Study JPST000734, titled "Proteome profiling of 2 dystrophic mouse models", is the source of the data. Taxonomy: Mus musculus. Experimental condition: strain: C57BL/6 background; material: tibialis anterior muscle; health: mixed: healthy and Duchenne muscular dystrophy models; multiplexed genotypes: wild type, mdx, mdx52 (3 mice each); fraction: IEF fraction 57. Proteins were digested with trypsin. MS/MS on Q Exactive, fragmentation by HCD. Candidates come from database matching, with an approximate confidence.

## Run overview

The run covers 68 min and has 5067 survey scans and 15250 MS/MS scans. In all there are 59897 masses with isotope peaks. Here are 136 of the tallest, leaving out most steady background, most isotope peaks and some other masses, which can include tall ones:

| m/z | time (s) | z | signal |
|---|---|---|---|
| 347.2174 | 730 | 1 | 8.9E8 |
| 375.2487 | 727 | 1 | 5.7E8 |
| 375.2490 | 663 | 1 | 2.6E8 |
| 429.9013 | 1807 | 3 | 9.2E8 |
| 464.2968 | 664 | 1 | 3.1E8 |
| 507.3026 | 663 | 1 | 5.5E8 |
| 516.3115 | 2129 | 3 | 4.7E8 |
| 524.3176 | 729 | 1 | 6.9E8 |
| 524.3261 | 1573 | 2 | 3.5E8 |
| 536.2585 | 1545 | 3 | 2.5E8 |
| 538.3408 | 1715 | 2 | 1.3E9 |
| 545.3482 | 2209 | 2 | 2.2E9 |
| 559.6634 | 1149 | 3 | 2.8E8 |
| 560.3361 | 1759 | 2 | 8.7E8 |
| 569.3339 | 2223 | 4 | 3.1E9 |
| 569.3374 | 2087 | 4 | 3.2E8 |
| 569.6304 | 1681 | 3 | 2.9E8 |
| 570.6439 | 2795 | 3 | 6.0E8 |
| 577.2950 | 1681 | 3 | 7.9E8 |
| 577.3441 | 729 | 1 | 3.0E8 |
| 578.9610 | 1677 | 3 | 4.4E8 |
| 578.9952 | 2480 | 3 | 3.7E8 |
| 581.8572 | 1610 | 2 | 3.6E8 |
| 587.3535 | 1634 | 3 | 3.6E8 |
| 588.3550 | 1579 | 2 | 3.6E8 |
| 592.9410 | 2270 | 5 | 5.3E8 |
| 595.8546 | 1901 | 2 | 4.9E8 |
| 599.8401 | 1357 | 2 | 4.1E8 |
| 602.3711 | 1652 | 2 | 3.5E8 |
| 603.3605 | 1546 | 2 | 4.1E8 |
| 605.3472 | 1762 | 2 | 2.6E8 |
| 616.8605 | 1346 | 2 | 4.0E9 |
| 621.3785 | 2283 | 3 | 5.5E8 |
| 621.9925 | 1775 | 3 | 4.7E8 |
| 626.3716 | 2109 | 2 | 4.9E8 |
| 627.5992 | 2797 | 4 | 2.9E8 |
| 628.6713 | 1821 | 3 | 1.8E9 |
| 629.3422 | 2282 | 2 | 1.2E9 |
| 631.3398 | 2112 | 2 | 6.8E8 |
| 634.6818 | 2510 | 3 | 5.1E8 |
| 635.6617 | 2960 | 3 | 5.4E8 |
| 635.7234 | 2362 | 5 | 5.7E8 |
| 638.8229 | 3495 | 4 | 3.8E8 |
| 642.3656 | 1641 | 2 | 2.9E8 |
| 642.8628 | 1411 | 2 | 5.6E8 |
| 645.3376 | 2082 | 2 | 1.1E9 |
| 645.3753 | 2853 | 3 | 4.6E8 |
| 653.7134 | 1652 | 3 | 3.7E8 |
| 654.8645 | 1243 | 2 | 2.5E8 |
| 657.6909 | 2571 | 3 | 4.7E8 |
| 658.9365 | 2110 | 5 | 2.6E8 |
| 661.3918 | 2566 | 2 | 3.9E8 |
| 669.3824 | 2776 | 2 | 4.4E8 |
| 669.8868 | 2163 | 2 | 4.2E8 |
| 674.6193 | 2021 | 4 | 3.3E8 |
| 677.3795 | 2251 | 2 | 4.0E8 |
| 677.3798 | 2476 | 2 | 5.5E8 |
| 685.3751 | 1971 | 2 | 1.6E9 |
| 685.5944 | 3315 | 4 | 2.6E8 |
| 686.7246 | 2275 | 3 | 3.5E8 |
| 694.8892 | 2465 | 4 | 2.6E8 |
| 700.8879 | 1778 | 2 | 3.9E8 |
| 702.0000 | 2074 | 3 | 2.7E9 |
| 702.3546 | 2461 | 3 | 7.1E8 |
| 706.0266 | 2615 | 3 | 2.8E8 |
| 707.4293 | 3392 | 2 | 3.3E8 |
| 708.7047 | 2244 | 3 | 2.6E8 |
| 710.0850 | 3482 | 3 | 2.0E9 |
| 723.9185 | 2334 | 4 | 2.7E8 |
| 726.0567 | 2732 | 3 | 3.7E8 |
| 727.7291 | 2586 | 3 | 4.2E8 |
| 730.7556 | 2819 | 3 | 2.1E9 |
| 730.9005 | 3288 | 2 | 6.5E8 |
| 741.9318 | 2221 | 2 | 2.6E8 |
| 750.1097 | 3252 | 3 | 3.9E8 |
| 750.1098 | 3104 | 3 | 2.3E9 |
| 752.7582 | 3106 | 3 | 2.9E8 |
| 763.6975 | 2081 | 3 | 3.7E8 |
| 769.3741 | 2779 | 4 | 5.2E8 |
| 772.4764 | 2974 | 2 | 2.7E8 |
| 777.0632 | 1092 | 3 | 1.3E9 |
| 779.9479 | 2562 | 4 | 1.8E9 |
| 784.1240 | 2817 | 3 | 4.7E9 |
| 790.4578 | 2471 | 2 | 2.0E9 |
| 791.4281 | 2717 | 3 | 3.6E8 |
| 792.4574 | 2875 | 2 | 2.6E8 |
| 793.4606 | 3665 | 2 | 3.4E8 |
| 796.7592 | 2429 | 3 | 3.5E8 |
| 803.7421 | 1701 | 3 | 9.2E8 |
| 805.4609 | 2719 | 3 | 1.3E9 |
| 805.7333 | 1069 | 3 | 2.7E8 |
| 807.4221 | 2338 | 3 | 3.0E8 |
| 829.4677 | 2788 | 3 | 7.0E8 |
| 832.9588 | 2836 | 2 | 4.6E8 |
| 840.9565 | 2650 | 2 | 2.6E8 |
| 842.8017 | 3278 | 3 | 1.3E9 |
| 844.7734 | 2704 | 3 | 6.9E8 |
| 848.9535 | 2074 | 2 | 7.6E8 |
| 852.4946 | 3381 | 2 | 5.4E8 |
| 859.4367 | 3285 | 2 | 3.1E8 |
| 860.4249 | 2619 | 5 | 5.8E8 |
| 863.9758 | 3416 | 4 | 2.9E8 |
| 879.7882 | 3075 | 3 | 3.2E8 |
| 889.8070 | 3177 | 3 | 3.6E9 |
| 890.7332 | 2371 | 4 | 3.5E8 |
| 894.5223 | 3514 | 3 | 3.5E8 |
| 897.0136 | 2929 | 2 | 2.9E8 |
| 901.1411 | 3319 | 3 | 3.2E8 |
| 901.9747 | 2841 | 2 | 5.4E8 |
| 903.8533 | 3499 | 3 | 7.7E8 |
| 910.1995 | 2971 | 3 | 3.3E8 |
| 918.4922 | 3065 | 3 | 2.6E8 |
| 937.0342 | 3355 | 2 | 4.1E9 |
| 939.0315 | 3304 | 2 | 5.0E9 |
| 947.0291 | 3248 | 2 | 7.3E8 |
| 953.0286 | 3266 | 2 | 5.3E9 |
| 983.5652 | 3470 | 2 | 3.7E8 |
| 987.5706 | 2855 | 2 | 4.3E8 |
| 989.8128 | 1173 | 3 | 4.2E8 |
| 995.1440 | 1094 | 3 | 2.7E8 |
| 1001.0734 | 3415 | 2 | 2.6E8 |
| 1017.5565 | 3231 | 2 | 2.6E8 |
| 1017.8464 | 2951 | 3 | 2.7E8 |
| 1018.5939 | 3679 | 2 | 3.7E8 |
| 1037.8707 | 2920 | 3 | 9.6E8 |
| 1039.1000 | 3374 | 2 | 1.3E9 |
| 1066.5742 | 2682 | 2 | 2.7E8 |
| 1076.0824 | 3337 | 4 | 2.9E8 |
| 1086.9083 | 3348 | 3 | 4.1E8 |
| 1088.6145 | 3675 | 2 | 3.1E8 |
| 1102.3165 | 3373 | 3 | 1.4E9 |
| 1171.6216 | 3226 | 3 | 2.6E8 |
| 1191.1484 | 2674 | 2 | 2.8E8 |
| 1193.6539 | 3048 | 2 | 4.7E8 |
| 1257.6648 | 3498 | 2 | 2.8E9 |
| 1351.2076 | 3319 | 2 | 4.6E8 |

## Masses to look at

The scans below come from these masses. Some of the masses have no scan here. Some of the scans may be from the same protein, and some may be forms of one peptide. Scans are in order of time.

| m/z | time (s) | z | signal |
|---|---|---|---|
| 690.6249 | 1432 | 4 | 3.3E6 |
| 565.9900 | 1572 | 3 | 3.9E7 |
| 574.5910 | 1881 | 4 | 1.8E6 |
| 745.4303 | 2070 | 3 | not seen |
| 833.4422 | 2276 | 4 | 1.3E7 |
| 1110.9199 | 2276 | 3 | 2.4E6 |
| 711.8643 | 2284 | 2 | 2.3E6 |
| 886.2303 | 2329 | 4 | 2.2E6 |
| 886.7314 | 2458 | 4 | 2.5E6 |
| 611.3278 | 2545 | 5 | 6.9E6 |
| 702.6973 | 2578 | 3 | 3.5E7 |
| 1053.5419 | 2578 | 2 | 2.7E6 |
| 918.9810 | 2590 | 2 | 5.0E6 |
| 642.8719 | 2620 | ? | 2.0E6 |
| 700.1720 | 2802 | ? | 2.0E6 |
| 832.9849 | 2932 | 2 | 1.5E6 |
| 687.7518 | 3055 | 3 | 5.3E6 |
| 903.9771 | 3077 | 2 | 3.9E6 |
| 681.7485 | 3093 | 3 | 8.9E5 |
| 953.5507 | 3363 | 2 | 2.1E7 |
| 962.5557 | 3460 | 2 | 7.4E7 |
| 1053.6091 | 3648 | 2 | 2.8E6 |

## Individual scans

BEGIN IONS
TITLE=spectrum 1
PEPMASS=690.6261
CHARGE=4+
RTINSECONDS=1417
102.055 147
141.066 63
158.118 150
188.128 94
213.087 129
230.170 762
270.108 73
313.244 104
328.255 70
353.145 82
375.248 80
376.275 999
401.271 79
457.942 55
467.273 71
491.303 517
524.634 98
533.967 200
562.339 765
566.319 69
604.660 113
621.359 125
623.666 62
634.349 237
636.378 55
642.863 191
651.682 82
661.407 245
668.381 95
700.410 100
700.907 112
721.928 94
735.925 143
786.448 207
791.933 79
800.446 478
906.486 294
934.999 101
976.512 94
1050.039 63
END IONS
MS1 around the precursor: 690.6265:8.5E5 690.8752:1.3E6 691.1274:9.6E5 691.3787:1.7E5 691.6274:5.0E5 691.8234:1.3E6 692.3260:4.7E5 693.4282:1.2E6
Candidates, best first:
- [+229.1629]-QK[+229.1629]QRE[+14.0157]EQAEPDGTEVADK[+229.1629] | 40%
- [+229.1629]-QK[+229.1629]QREE[+14.0157]QAEPDGTEVADK[+229.1629] | 40%
- [+229.1629]-QK[+229.1629]QR[+14.0157]EEQAEPDGTEVADK[+229.1629] | 5%
The doubt is over which residue is modified.
Source protein: Myosin-4 (Myh4, Q5SX39) (or a close relative)
Explained peaks, taking the likeliest candidate:
102.06 imm(E)
213.09 internal PD
230.17 intact tag
270.11 internal PDG
376.28 y1+
467.27 b7+++
491.30 y2+
533.97 b9+++
562.34 y3+
566.32 b10+++
604.66 b11+++
623.67 b12+++
636.38 b6++
661.41 y4+
700.41 b7++
700.91 b7++ 13C
735.93 b8++
791.93 b9-NH3++
800.45 b9++
906.49 b11++
935.00 b12++
976.51 b13-H2O++
1050.04 b14++

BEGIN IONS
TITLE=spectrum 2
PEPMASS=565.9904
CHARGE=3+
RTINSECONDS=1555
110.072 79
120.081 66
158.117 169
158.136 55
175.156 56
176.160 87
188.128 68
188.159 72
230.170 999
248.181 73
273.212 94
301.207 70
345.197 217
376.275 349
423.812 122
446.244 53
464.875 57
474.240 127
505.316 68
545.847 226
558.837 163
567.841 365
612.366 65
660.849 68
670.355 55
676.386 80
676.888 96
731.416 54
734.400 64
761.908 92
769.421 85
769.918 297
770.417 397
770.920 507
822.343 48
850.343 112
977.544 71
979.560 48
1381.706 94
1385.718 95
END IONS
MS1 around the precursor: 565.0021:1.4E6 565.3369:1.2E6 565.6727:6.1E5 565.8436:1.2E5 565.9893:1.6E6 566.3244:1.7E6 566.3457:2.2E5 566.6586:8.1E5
Candidates, best first:
- [+229.1629]-DEC[+57.0215]SELK[+229.1629]K[+229.1629] | 95%
Source protein: Myosin-4 (Myh4, Q5SX39) (or a close relative)
Explained peaks:
230.17 intact tag
345.20 b1+
376.28 y1+
423.81 y3++
446.24 a2+
474.24 b2+
660.85 b7++
676.39 y7++
676.89 y7++ 13C
850.34 b5+

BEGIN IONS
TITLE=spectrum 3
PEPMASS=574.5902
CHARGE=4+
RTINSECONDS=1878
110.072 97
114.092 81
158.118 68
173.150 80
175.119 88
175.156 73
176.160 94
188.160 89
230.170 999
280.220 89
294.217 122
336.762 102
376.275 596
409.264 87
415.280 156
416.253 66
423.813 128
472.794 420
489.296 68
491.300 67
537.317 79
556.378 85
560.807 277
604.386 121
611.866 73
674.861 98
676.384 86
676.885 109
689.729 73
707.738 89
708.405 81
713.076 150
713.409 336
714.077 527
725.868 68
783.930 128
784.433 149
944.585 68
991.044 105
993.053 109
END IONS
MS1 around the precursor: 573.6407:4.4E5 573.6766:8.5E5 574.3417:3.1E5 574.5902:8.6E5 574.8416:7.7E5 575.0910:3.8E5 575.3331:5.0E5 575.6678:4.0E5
Relative to scan 2, this peptide measures about 599.38 Da heavier. Shared peaks include that scan's y1+, y3++ and y7++. Shifted by that mass: scan 2's b1+ to 944.59 (b4+ here).
Candidates, best first:
- [+229.1629]-K[+229.1629]LEDEC[+57.0215]SELK[+229.1629]K[+229.1629] | 99%
Source protein: Myosin-4 (Myh4, Q5SX39) (or a close relative)
Explained peaks:
230.17 intact tag
294.22 b1++
376.28 y1+
415.28 b3++
423.81 y3++
472.79 b4++
537.32 b5++
611.87 y6++
676.38 y7++
676.89 y7++ 13C
944.59 b4+

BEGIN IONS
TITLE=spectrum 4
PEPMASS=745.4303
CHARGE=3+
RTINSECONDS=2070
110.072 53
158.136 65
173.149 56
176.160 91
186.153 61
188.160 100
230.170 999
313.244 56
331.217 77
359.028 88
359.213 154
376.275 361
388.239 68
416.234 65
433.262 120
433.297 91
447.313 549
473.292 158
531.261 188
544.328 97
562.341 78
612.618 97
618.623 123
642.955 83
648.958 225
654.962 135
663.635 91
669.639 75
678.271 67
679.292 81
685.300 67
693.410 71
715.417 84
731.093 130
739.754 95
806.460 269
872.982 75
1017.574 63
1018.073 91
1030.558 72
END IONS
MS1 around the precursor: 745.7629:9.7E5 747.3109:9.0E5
Candidates, best first:
- [+229.1629]-ERIEAQ[+0.9840]NK[+229.1629]PFDAK[+229.1629] | 20%
- [+229.1629]-ERIEAQN[+0.9840]K[+229.1629]PFDAK[+229.1629] | 15%
The doubt is over which residue is modified.
Source protein: Myosin-4 (Myh4, Q5SX39) (or a close relative), if the peptide is right
Explained peaks, taking the likeliest candidate:
230.17 intact tag
331.22 a1+
359.21 b1+
376.28 y1+
447.31 y2+
544.33 y3-H2O+
562.34 y3+
739.75 prec-NH3+++
806.46 y5+

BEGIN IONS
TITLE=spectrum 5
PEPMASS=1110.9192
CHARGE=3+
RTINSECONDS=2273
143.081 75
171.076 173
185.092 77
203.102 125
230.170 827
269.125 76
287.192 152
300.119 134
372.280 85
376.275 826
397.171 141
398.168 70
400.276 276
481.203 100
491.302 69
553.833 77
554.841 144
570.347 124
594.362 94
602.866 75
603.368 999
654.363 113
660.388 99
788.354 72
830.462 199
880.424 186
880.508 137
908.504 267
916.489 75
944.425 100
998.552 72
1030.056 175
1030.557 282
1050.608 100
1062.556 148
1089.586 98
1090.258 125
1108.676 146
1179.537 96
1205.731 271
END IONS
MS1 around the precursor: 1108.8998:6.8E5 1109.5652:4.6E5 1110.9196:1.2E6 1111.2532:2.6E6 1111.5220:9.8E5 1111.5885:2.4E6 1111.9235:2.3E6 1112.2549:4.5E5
Candidates, best first:
- TEGGATVTVK[+229.1629]DDQVFSM[+15.9949]NPPK[+229.1629]YDK[+229.1629] | 90%
Source protein: Myosin-4 (Myh4, Q5SX39)
Explained peaks:
203.10 a2+
230.17 intact tag
376.28 y1+
398.17 b5-H2O+
491.30 y2+
554.84 y5++
594.36 y6-H2O++
603.37 y6++
654.36 y3+
660.39 y7++
830.46 internal PPK[+229.1629]YD
1089.59 prec-CH4SO+++
1108.68 y5+
1205.73 y6+

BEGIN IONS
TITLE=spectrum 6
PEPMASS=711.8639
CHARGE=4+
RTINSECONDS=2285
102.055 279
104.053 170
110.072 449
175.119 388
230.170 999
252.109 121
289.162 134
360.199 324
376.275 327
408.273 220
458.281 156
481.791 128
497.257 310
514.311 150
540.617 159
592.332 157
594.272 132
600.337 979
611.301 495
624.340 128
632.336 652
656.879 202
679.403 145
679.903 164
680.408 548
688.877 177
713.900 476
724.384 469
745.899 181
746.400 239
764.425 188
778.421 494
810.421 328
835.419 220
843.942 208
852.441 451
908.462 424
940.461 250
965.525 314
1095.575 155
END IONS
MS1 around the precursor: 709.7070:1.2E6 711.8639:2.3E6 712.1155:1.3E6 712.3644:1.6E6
Candidates, best first:
- [+229.1629]-K[+100.0160]K[+229.1629]M[+15.9949]EGDLNEMEIQLNHANR | 90%
Source protein: Myosin-4 (Myh4, Q5SX39) (or a close relative)
Explained peaks:
102.06 imm(E)
104.05 imm(M)
110.07 imm(H)
175.12 y1+
230.17 intact tag
252.11 internal NH
289.16 y2+
360.20 y3+
408.27 b2++
458.28 b1+
481.79 b3++
497.26 y4+
540.62 b9+++
594.27 y5-NH3+
611.30 y5+
632.34 b6++
688.88 b7++
724.38 y6+
745.90 b8++
746.40 b8++ 13C
810.42 b9++
835.42 y7-NH3+
852.44 y7+
940.46 b11++
965.53 y8+

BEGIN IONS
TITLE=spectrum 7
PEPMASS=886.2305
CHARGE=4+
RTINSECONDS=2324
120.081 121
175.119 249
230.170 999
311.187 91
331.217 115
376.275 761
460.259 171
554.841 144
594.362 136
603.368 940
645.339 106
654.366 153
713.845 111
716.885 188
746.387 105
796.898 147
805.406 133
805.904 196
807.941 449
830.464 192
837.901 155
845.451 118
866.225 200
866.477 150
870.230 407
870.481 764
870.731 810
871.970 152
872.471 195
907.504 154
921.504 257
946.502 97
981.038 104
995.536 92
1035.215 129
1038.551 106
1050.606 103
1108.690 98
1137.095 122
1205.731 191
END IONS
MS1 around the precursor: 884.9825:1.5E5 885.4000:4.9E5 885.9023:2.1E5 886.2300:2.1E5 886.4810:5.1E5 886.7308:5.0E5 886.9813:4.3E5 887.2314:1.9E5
Candidates, best first:
- [+229.1629]-TEGGATVTVK[+229.1629]DD[-18.0106]QVFSM[+15.9949]NPPK[+229.1629]YDK[+229.1629] | 45%
- [+229.1629]-TEGGATVTVK[+229.1629]D[-18.0106]DQVFSM[+15.9949]NPPK[+229.1629]YDK[+229.1629] | 40%
The doubt is over which residue is modified.
Source protein: Myosin-4 (Myh4, Q5SX39)
Explained peaks, taking the likeliest candidate:
120.08 imm(F)
230.17 intact tag
331.22 b1+
376.28 y1+
460.26 b2+
554.84 y5++
594.36 y6-H2O++
603.37 y6++
645.34 b5+
654.37 y3+
746.39 b6+
807.94 b12++
830.46 internal PPK[+229.1629]YD
845.45 b7+
870.23 prec-CH4SO++++
870.48 prec-CH4SO++++ 13C
870.73 prec-CH4SO++++ 13C2
871.97 b13++
872.47 b13++ 13C
921.50 b14++
946.50 b8+
1038.55 b16++
1205.73 y6+

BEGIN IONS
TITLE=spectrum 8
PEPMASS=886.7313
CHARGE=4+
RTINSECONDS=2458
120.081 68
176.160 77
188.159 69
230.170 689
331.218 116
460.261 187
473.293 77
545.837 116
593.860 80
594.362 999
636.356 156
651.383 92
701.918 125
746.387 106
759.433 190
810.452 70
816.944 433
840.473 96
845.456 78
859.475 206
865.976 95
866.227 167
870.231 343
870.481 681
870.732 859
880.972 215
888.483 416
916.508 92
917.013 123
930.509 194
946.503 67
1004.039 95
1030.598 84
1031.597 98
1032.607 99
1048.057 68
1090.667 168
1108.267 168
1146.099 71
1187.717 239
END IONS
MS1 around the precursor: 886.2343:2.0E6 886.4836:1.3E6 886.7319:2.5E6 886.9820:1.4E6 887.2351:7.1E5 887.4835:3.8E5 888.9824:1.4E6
Candidates, best first:
- [+229.1629]-TEGGATVTVK[+229.1629]DDQVFSMNPPK[+229.1629]YDK[+229.1629] | 90%
Source protein: Myosin-4 (Myh4, Q5SX39)
Explained peaks:
120.08 imm(F)
230.17 intact tag
331.22 b1+
460.26 b2+
473.29 y2-H2O+
545.84 y5-H2O++
594.36 y6-H2O++
636.36 y3-H2O+
651.38 y7-H2O++
701.92 b10++
746.39 b6+
759.43 b11++
816.94 b12++
845.46 b7+
880.97 b13++
930.51 b14++
946.50 b8+
1004.04 b15++
1090.67 y5-H2O+
1187.72 y6-H2O+

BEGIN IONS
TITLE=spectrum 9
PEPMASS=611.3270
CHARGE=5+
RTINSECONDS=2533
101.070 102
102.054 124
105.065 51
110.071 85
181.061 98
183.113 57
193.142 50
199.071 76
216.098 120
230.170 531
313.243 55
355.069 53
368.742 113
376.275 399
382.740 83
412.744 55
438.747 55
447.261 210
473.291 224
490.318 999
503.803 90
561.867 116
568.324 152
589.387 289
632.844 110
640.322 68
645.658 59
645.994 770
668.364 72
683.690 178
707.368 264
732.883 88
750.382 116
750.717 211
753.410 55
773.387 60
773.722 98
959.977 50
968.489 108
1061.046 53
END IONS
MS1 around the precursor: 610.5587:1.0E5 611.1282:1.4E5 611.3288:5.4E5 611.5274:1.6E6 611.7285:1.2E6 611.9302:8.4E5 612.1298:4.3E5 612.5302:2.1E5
Candidates, best first:
- [+229.1629]-R[+14.0157]VQHELEEAEERADIAESQVNK[+229.1629] | 55%
- [+229.1629]-RVQHE[+14.0157]LEEAEERADIAESQVNK[+229.1629] | 30%
The doubt is over which residue is modified.
Source protein: a variant or close relative of Myosin-4 (Myh4, Q5SX39)
Explained peaks, taking the likeliest candidate:
101.07 imm(Q)
102.05 imm(E)
110.07 imm(H)
216.10 internal SQ
230.17 intact tag
376.28 y1+
382.74 b4++
438.75 b5-NH3++
447.26 b5++
473.29 y2-NH3+
490.32 y2+
503.80 b6++
568.32 b7++
589.39 y3+
632.84 b8++
645.99 b14+++
668.36 b9++
683.69 b15+++
707.37 b16+++
732.88 b10++
750.38 b17+++
750.72 b17+++ 13C
959.98 b14-NH3++
968.49 b14++

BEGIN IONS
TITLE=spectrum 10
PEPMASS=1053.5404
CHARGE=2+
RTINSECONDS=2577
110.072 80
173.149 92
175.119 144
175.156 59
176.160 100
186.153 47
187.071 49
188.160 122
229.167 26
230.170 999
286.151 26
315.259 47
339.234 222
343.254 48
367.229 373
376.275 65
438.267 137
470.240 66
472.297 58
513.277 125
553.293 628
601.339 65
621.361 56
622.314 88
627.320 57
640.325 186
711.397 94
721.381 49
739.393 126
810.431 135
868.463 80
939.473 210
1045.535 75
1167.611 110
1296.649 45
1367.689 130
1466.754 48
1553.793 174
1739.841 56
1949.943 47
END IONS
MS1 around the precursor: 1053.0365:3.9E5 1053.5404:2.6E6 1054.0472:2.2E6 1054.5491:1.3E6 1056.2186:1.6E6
Candidates, best first:
- [+229.1629]-HADSVAELGEQID[-18.0106]NLQR | 90%
Source protein: Myosin-4 (Myh4, Q5SX39) (or a close relative)
Explained peaks:
110.07 imm(H)
175.12 y1+
187.07 internal AD
230.17 intact tag
286.15 y2-NH3+
339.23 a1+
367.23 b1+
438.27 b2+
513.28 y4-NH3+
553.29 b3+
622.31 b4-H2O+
627.32 y5+
640.33 b4+
711.40 a5+
721.38 b5-H2O+
739.39 b5+
810.43 b6+
868.46 y7+
939.47 b7+
1167.61 y10+
1296.65 y11+
1367.69 y12+
1466.75 y13+
1553.79 y14+
1739.84 y16+

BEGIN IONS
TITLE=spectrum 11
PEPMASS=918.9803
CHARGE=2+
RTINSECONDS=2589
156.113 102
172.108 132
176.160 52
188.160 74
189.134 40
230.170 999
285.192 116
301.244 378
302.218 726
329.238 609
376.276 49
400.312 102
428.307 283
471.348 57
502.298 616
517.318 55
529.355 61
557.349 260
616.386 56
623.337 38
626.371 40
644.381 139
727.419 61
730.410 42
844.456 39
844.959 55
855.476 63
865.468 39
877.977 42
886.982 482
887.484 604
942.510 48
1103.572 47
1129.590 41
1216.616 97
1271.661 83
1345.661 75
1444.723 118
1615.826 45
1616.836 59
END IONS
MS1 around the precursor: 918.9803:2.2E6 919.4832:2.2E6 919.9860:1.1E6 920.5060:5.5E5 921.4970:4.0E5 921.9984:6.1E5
Candidates, best first:
- [+229.1629]-VVESM[+15.9949]QSTLDAEIR[+14.0157] | 90%
Source protein: Myosin-4 (Myh4, Q5SX39) (or a close relative)
Explained peaks:
172.11 y1-NH3+
189.13 y1+
230.17 intact tag
285.19 y2-NH3+
301.24 a1+
302.22 y2+
329.24 b1+
400.31 a2+
428.31 b2+
502.30 y4+
529.36 a3+
557.35 b3+
616.39 a4+
626.37 b4-H2O+
644.38 b4+
727.42 b5-CH4SO+
730.41 y6+
855.48 b6-CH4SO+
886.98 prec-CH4SO++
887.48 prec-CH4SO++ 13C
942.51 b7-CH4SO+
1129.59 y10-CH4SO+
1216.62 y11-CH4SO+
1271.66 b10-CH4SO+
1345.66 y12-CH4SO+
1444.72 y13-CH4SO+

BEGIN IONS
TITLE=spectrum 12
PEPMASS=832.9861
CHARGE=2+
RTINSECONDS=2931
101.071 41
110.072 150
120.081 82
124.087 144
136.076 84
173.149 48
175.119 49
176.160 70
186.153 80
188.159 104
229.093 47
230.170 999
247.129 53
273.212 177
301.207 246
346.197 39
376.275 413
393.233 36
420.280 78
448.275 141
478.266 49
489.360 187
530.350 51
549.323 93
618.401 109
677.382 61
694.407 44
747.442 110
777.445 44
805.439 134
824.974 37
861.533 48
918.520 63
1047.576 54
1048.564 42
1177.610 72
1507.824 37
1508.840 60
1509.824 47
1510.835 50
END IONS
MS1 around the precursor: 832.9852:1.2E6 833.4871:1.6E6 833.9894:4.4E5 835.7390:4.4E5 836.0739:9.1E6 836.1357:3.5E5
Candidates, best first:
- [+229.1629]-AFTQQIEELK[+229.1629] | 99%
Source protein: Myosin-4 (Myh4, Q5SX39) (or a close relative)
Explained peaks:
101.07 imm(Q)
120.08 imm(F)
230.17 intact tag
273.21 a1+
301.21 b1+
376.28 y1+
420.28 a2+
448.28 b2+
489.36 y2+
549.32 b3+
618.40 y3+
677.38 b4+
747.44 y4+
777.45 a5+
805.44 b5+
918.52 b6+
1047.58 b7+

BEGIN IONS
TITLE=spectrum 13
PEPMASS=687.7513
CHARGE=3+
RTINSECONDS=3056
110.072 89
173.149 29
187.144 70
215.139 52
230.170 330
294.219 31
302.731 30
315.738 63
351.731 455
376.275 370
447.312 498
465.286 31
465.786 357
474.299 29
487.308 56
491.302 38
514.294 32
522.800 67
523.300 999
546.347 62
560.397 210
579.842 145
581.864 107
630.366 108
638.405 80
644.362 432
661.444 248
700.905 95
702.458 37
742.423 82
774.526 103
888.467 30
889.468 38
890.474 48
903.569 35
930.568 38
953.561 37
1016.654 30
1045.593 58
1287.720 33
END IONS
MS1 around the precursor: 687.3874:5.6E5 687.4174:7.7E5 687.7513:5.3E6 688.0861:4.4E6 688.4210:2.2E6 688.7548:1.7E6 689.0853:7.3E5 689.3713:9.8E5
Candidates, best first:
- [+229.1629]-K[+229.1629]DIDDLELTLAK[+229.1629] | 99%
Source protein: Myosin-4 (Myh4, Q5SX39) (or a close relative)
Explained peaks:
187.14 internal LT-CO
215.14 internal LT
230.17 intact tag
294.22 b1++
351.73 b2++
376.28 y1+
447.31 y2+
465.79 b4++
514.29 b5-H2O++
523.30 b5++
560.40 y3+
579.84 b6++
644.36 b7++
661.44 y4+
700.91 b8++
702.46 b2+
742.42 b9-H2O++
774.53 y5+
903.57 y6+
930.57 b4+
1016.65 y7+
1045.59 b5+
1287.72 b7+

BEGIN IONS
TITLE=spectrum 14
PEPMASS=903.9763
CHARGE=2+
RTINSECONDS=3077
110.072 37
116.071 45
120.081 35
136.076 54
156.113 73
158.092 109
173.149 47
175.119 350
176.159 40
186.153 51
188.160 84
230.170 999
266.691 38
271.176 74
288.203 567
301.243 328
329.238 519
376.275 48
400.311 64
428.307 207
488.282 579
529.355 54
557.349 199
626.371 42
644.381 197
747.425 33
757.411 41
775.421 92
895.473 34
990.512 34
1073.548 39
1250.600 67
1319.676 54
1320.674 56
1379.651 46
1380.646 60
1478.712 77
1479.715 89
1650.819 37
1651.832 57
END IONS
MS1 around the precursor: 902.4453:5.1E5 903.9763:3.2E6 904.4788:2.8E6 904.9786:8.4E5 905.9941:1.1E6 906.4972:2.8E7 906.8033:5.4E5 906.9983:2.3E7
Against scan 11, this peptide measures about 30.01 Da lighter. Recurring here: that scan's b1+, b2+, b3+ and b4+.
Candidates, best first:
- [+229.1629]-VVESMQSTLDAEIR | 99%
Source protein: Myosin-4 (Myh4, Q5SX39) (or a close relative)
Explained peaks:
158.09 y1-NH3+
175.12 y1+
230.17 intact tag
271.18 y2-NH3+
288.20 y2+
301.24 a1+
329.24 b1+
400.31 a2+
428.31 b2+
488.28 y4+
529.36 a3+
557.35 b3+
626.37 b4-H2O+
644.38 b4+
747.43 a5+
757.41 b5-H2O+
775.42 b5+
990.51 b7+
1073.55 b8-H2O+
1250.60 y11+
1319.68 b10+
1320.67 b10+ 13C
1379.65 y12+
1380.65 y12+ 13C
1478.71 y13+
1479.72 y13+ 13C

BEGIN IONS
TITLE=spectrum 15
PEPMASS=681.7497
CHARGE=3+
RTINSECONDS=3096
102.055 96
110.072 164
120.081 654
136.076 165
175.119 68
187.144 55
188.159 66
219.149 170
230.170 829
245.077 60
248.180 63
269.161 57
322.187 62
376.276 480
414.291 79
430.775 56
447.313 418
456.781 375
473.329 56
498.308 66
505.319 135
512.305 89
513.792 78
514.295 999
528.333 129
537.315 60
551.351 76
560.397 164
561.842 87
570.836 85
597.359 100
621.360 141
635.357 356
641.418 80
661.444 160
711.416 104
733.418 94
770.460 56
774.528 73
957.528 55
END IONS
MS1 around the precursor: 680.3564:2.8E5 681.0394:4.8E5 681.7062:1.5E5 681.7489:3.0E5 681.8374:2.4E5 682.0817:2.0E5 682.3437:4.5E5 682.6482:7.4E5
Candidates, best first:
- [+229.1629]-K[+229.1629]D[-18.0106]IDDLELTLAK[+229.1629] | 45%
- [+229.1629]-K[+229.1629]DID[-18.0106]DLELTLAK[+229.1629] | 45%
The doubt is over which residue is modified.
Source protein: Myosin-4 (Myh4, Q5SX39) (or a close relative)
Explained peaks, taking the likeliest candidate:
102.06 imm(E)
230.17 intact tag
376.28 y1+
447.31 y2+
456.78 b4++
514.30 b5++
560.40 y3+
570.84 b6++
635.36 b7++
661.44 y4+
733.42 b9-H2O++
774.53 y5+

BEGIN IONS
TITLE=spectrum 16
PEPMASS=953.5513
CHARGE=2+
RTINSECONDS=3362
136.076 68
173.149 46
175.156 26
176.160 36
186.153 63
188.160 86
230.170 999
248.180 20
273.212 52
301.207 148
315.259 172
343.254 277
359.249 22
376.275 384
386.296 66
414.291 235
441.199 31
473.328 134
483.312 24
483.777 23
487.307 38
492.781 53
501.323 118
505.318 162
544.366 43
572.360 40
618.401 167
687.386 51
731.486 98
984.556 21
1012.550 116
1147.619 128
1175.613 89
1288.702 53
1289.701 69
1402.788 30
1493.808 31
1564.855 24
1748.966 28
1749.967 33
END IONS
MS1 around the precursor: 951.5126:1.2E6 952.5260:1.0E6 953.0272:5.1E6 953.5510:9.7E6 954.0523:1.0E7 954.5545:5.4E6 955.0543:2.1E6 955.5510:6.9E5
Candidates, best first:
- [+229.1629]-LASADIET[-18.0106]YLLEK[+229.1629] | 55%
- [+229.1629]-LASADIE[-18.0106]TYLLEK[+229.1629] | 30%
The doubt is over which residue is modified.
Source protein: Myosin-4 (Myh4, Q5SX39) (or a close relative)
Explained peaks, taking the likeliest candidate:
136.08 imm(Y)
230.17 intact tag
315.26 a1+
343.25 b1+
359.25 y1-NH3+
376.28 y1+
386.30 a2+
414.29 b2+
441.20 internal DIET[-18.0106]
473.33 a3+
483.31 b3-H2O+
487.31 y2-H2O+
501.32 b3+
505.32 y2+
544.37 a4+
572.36 b4+
618.40 y3+
687.39 b5+
731.49 y4+
984.56 a8+
1012.55 b8+
1147.62 a9+
1175.61 b9+
1288.70 b10+
1289.70 b10+ 13C

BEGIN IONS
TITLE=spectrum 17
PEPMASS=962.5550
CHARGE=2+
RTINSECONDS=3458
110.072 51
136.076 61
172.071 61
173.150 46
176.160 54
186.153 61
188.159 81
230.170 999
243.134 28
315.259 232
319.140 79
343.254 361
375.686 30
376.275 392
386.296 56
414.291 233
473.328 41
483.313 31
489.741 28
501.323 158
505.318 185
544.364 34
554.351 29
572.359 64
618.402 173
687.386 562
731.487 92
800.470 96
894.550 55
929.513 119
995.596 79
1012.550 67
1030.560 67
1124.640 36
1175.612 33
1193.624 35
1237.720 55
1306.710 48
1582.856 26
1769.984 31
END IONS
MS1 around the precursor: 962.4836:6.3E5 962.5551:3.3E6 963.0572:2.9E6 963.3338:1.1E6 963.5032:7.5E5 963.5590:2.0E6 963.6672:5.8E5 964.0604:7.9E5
Candidates, best first:
- [+229.1629]-LASADIETYLLEK[+229.1629] | 99%
Source protein: Myosin-4 (Myh4, Q5SX39) (or a close relative)
Explained peaks:
136.08 imm(Y)
230.17 intact tag
243.13 internal IE
315.26 a1+
343.25 b1+
376.28 y1+
386.30 a2+
414.29 b2+
473.33 a3+
483.31 b3-H2O+
501.32 b3+
505.32 y2+
544.36 a4+
554.35 b4-H2O+
572.36 b4+
618.40 y3+
687.39 b5+
731.49 y4+
800.47 b6+
894.55 y5+
929.51 b7+
995.60 y6+
1012.55 b8-H2O+
1030.56 b8+
1124.64 y7+
1175.61 b9-H2O+
1193.62 b9+
1237.72 y8+
1306.71 b10+

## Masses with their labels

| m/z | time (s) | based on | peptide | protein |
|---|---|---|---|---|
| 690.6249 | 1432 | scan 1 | [+229.1629]-QK[+229.1629]QRE[+14.0157]EQAEPDGTEVADK[+229.1629] (site uncertain) | Myh4 (or a close relative) |
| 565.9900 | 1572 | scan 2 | [+229.1629]-DEC[+57.0215]SELK[+229.1629]K[+229.1629] | Myh4 (or a close relative) |
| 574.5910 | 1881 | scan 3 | [+229.1629]-K[+229.1629]LEDEC[+57.0215]SELK[+229.1629]K[+229.1629] | Myh4 (or a close relative) |
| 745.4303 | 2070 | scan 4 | [+229.1629]-ERIEAQ[+0.9840]NK[+229.1629]PFDAK[+229.1629] (only a guess) | Myh4 (or a close relative), if the peptide is right |
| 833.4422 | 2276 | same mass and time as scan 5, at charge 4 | TEGGATVTVK[+229.1629]DDQVFSM[+15.9949]NPPK[+229.1629]YDK[+229.1629] | Myh4 |
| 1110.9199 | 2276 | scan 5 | TEGGATVTVK[+229.1629]DDQVFSM[+15.9949]NPPK[+229.1629]YDK[+229.1629] | Myh4 |
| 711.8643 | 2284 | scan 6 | [+229.1629]-K[+100.0160]K[+229.1629]M[+15.9949]EGDLNEMEIQLNHANR | Myh4 (or a close relative) |
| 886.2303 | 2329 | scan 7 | [+229.1629]-TEGGATVTVK[+229.1629]DD[-18.0106]QVFSM[+15.9949]NPPK[+229.1629]YDK[+229.1629] (site uncertain) | Myh4 |
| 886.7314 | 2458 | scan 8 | [+229.1629]-TEGGATVTVK[+229.1629]DDQVFSMNPPK[+229.1629]YDK[+229.1629] | Myh4 |
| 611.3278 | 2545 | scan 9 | [+229.1629]-R[+14.0157]VQHELEEAEERADIAESQVNK[+229.1629] (site uncertain) | a variant or close relative of Myh4 |
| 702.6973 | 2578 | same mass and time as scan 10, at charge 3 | [+229.1629]-HADSVAELGEQID[-18.0106]NLQR | Myh4 (or a close relative) |
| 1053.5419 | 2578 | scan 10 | [+229.1629]-HADSVAELGEQID[-18.0106]NLQR | Myh4 (or a close relative) |
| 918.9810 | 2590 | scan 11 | [+229.1629]-VVESM[+15.9949]QSTLDAEIR[+14.0157] | Myh4 (or a close relative) |
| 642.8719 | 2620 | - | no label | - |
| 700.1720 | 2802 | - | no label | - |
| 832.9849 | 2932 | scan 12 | [+229.1629]-AFTQQIEELK[+229.1629] | Myh4 (or a close relative) |
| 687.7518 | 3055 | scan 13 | [+229.1629]-K[+229.1629]DIDDLELTLAK[+229.1629] | Myh4 (or a close relative) |
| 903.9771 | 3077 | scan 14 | [+229.1629]-VVESMQSTLDAEIR | Myh4 (or a close relative) |
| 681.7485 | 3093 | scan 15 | [+229.1629]-K[+229.1629]D[-18.0106]IDDLELTLAK[+229.1629] (site uncertain) | Myh4 (or a close relative) |
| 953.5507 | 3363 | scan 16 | [+229.1629]-LASADIET[-18.0106]YLLEK[+229.1629] (site uncertain) | Myh4 (or a close relative) |
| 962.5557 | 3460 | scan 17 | [+229.1629]-LASADIETYLLEK[+229.1629] | Myh4 (or a close relative) |
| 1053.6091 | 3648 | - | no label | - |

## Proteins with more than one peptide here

- Scans 1, 2, 3, 5, 6, 7, 8, 9, 10, 11, 12, 13, 14, 15, 16 and 17: 11 peptides of Myosin-4 (Myh4, Q5SX39) or of its close relatives. Scan 4 may belong here too.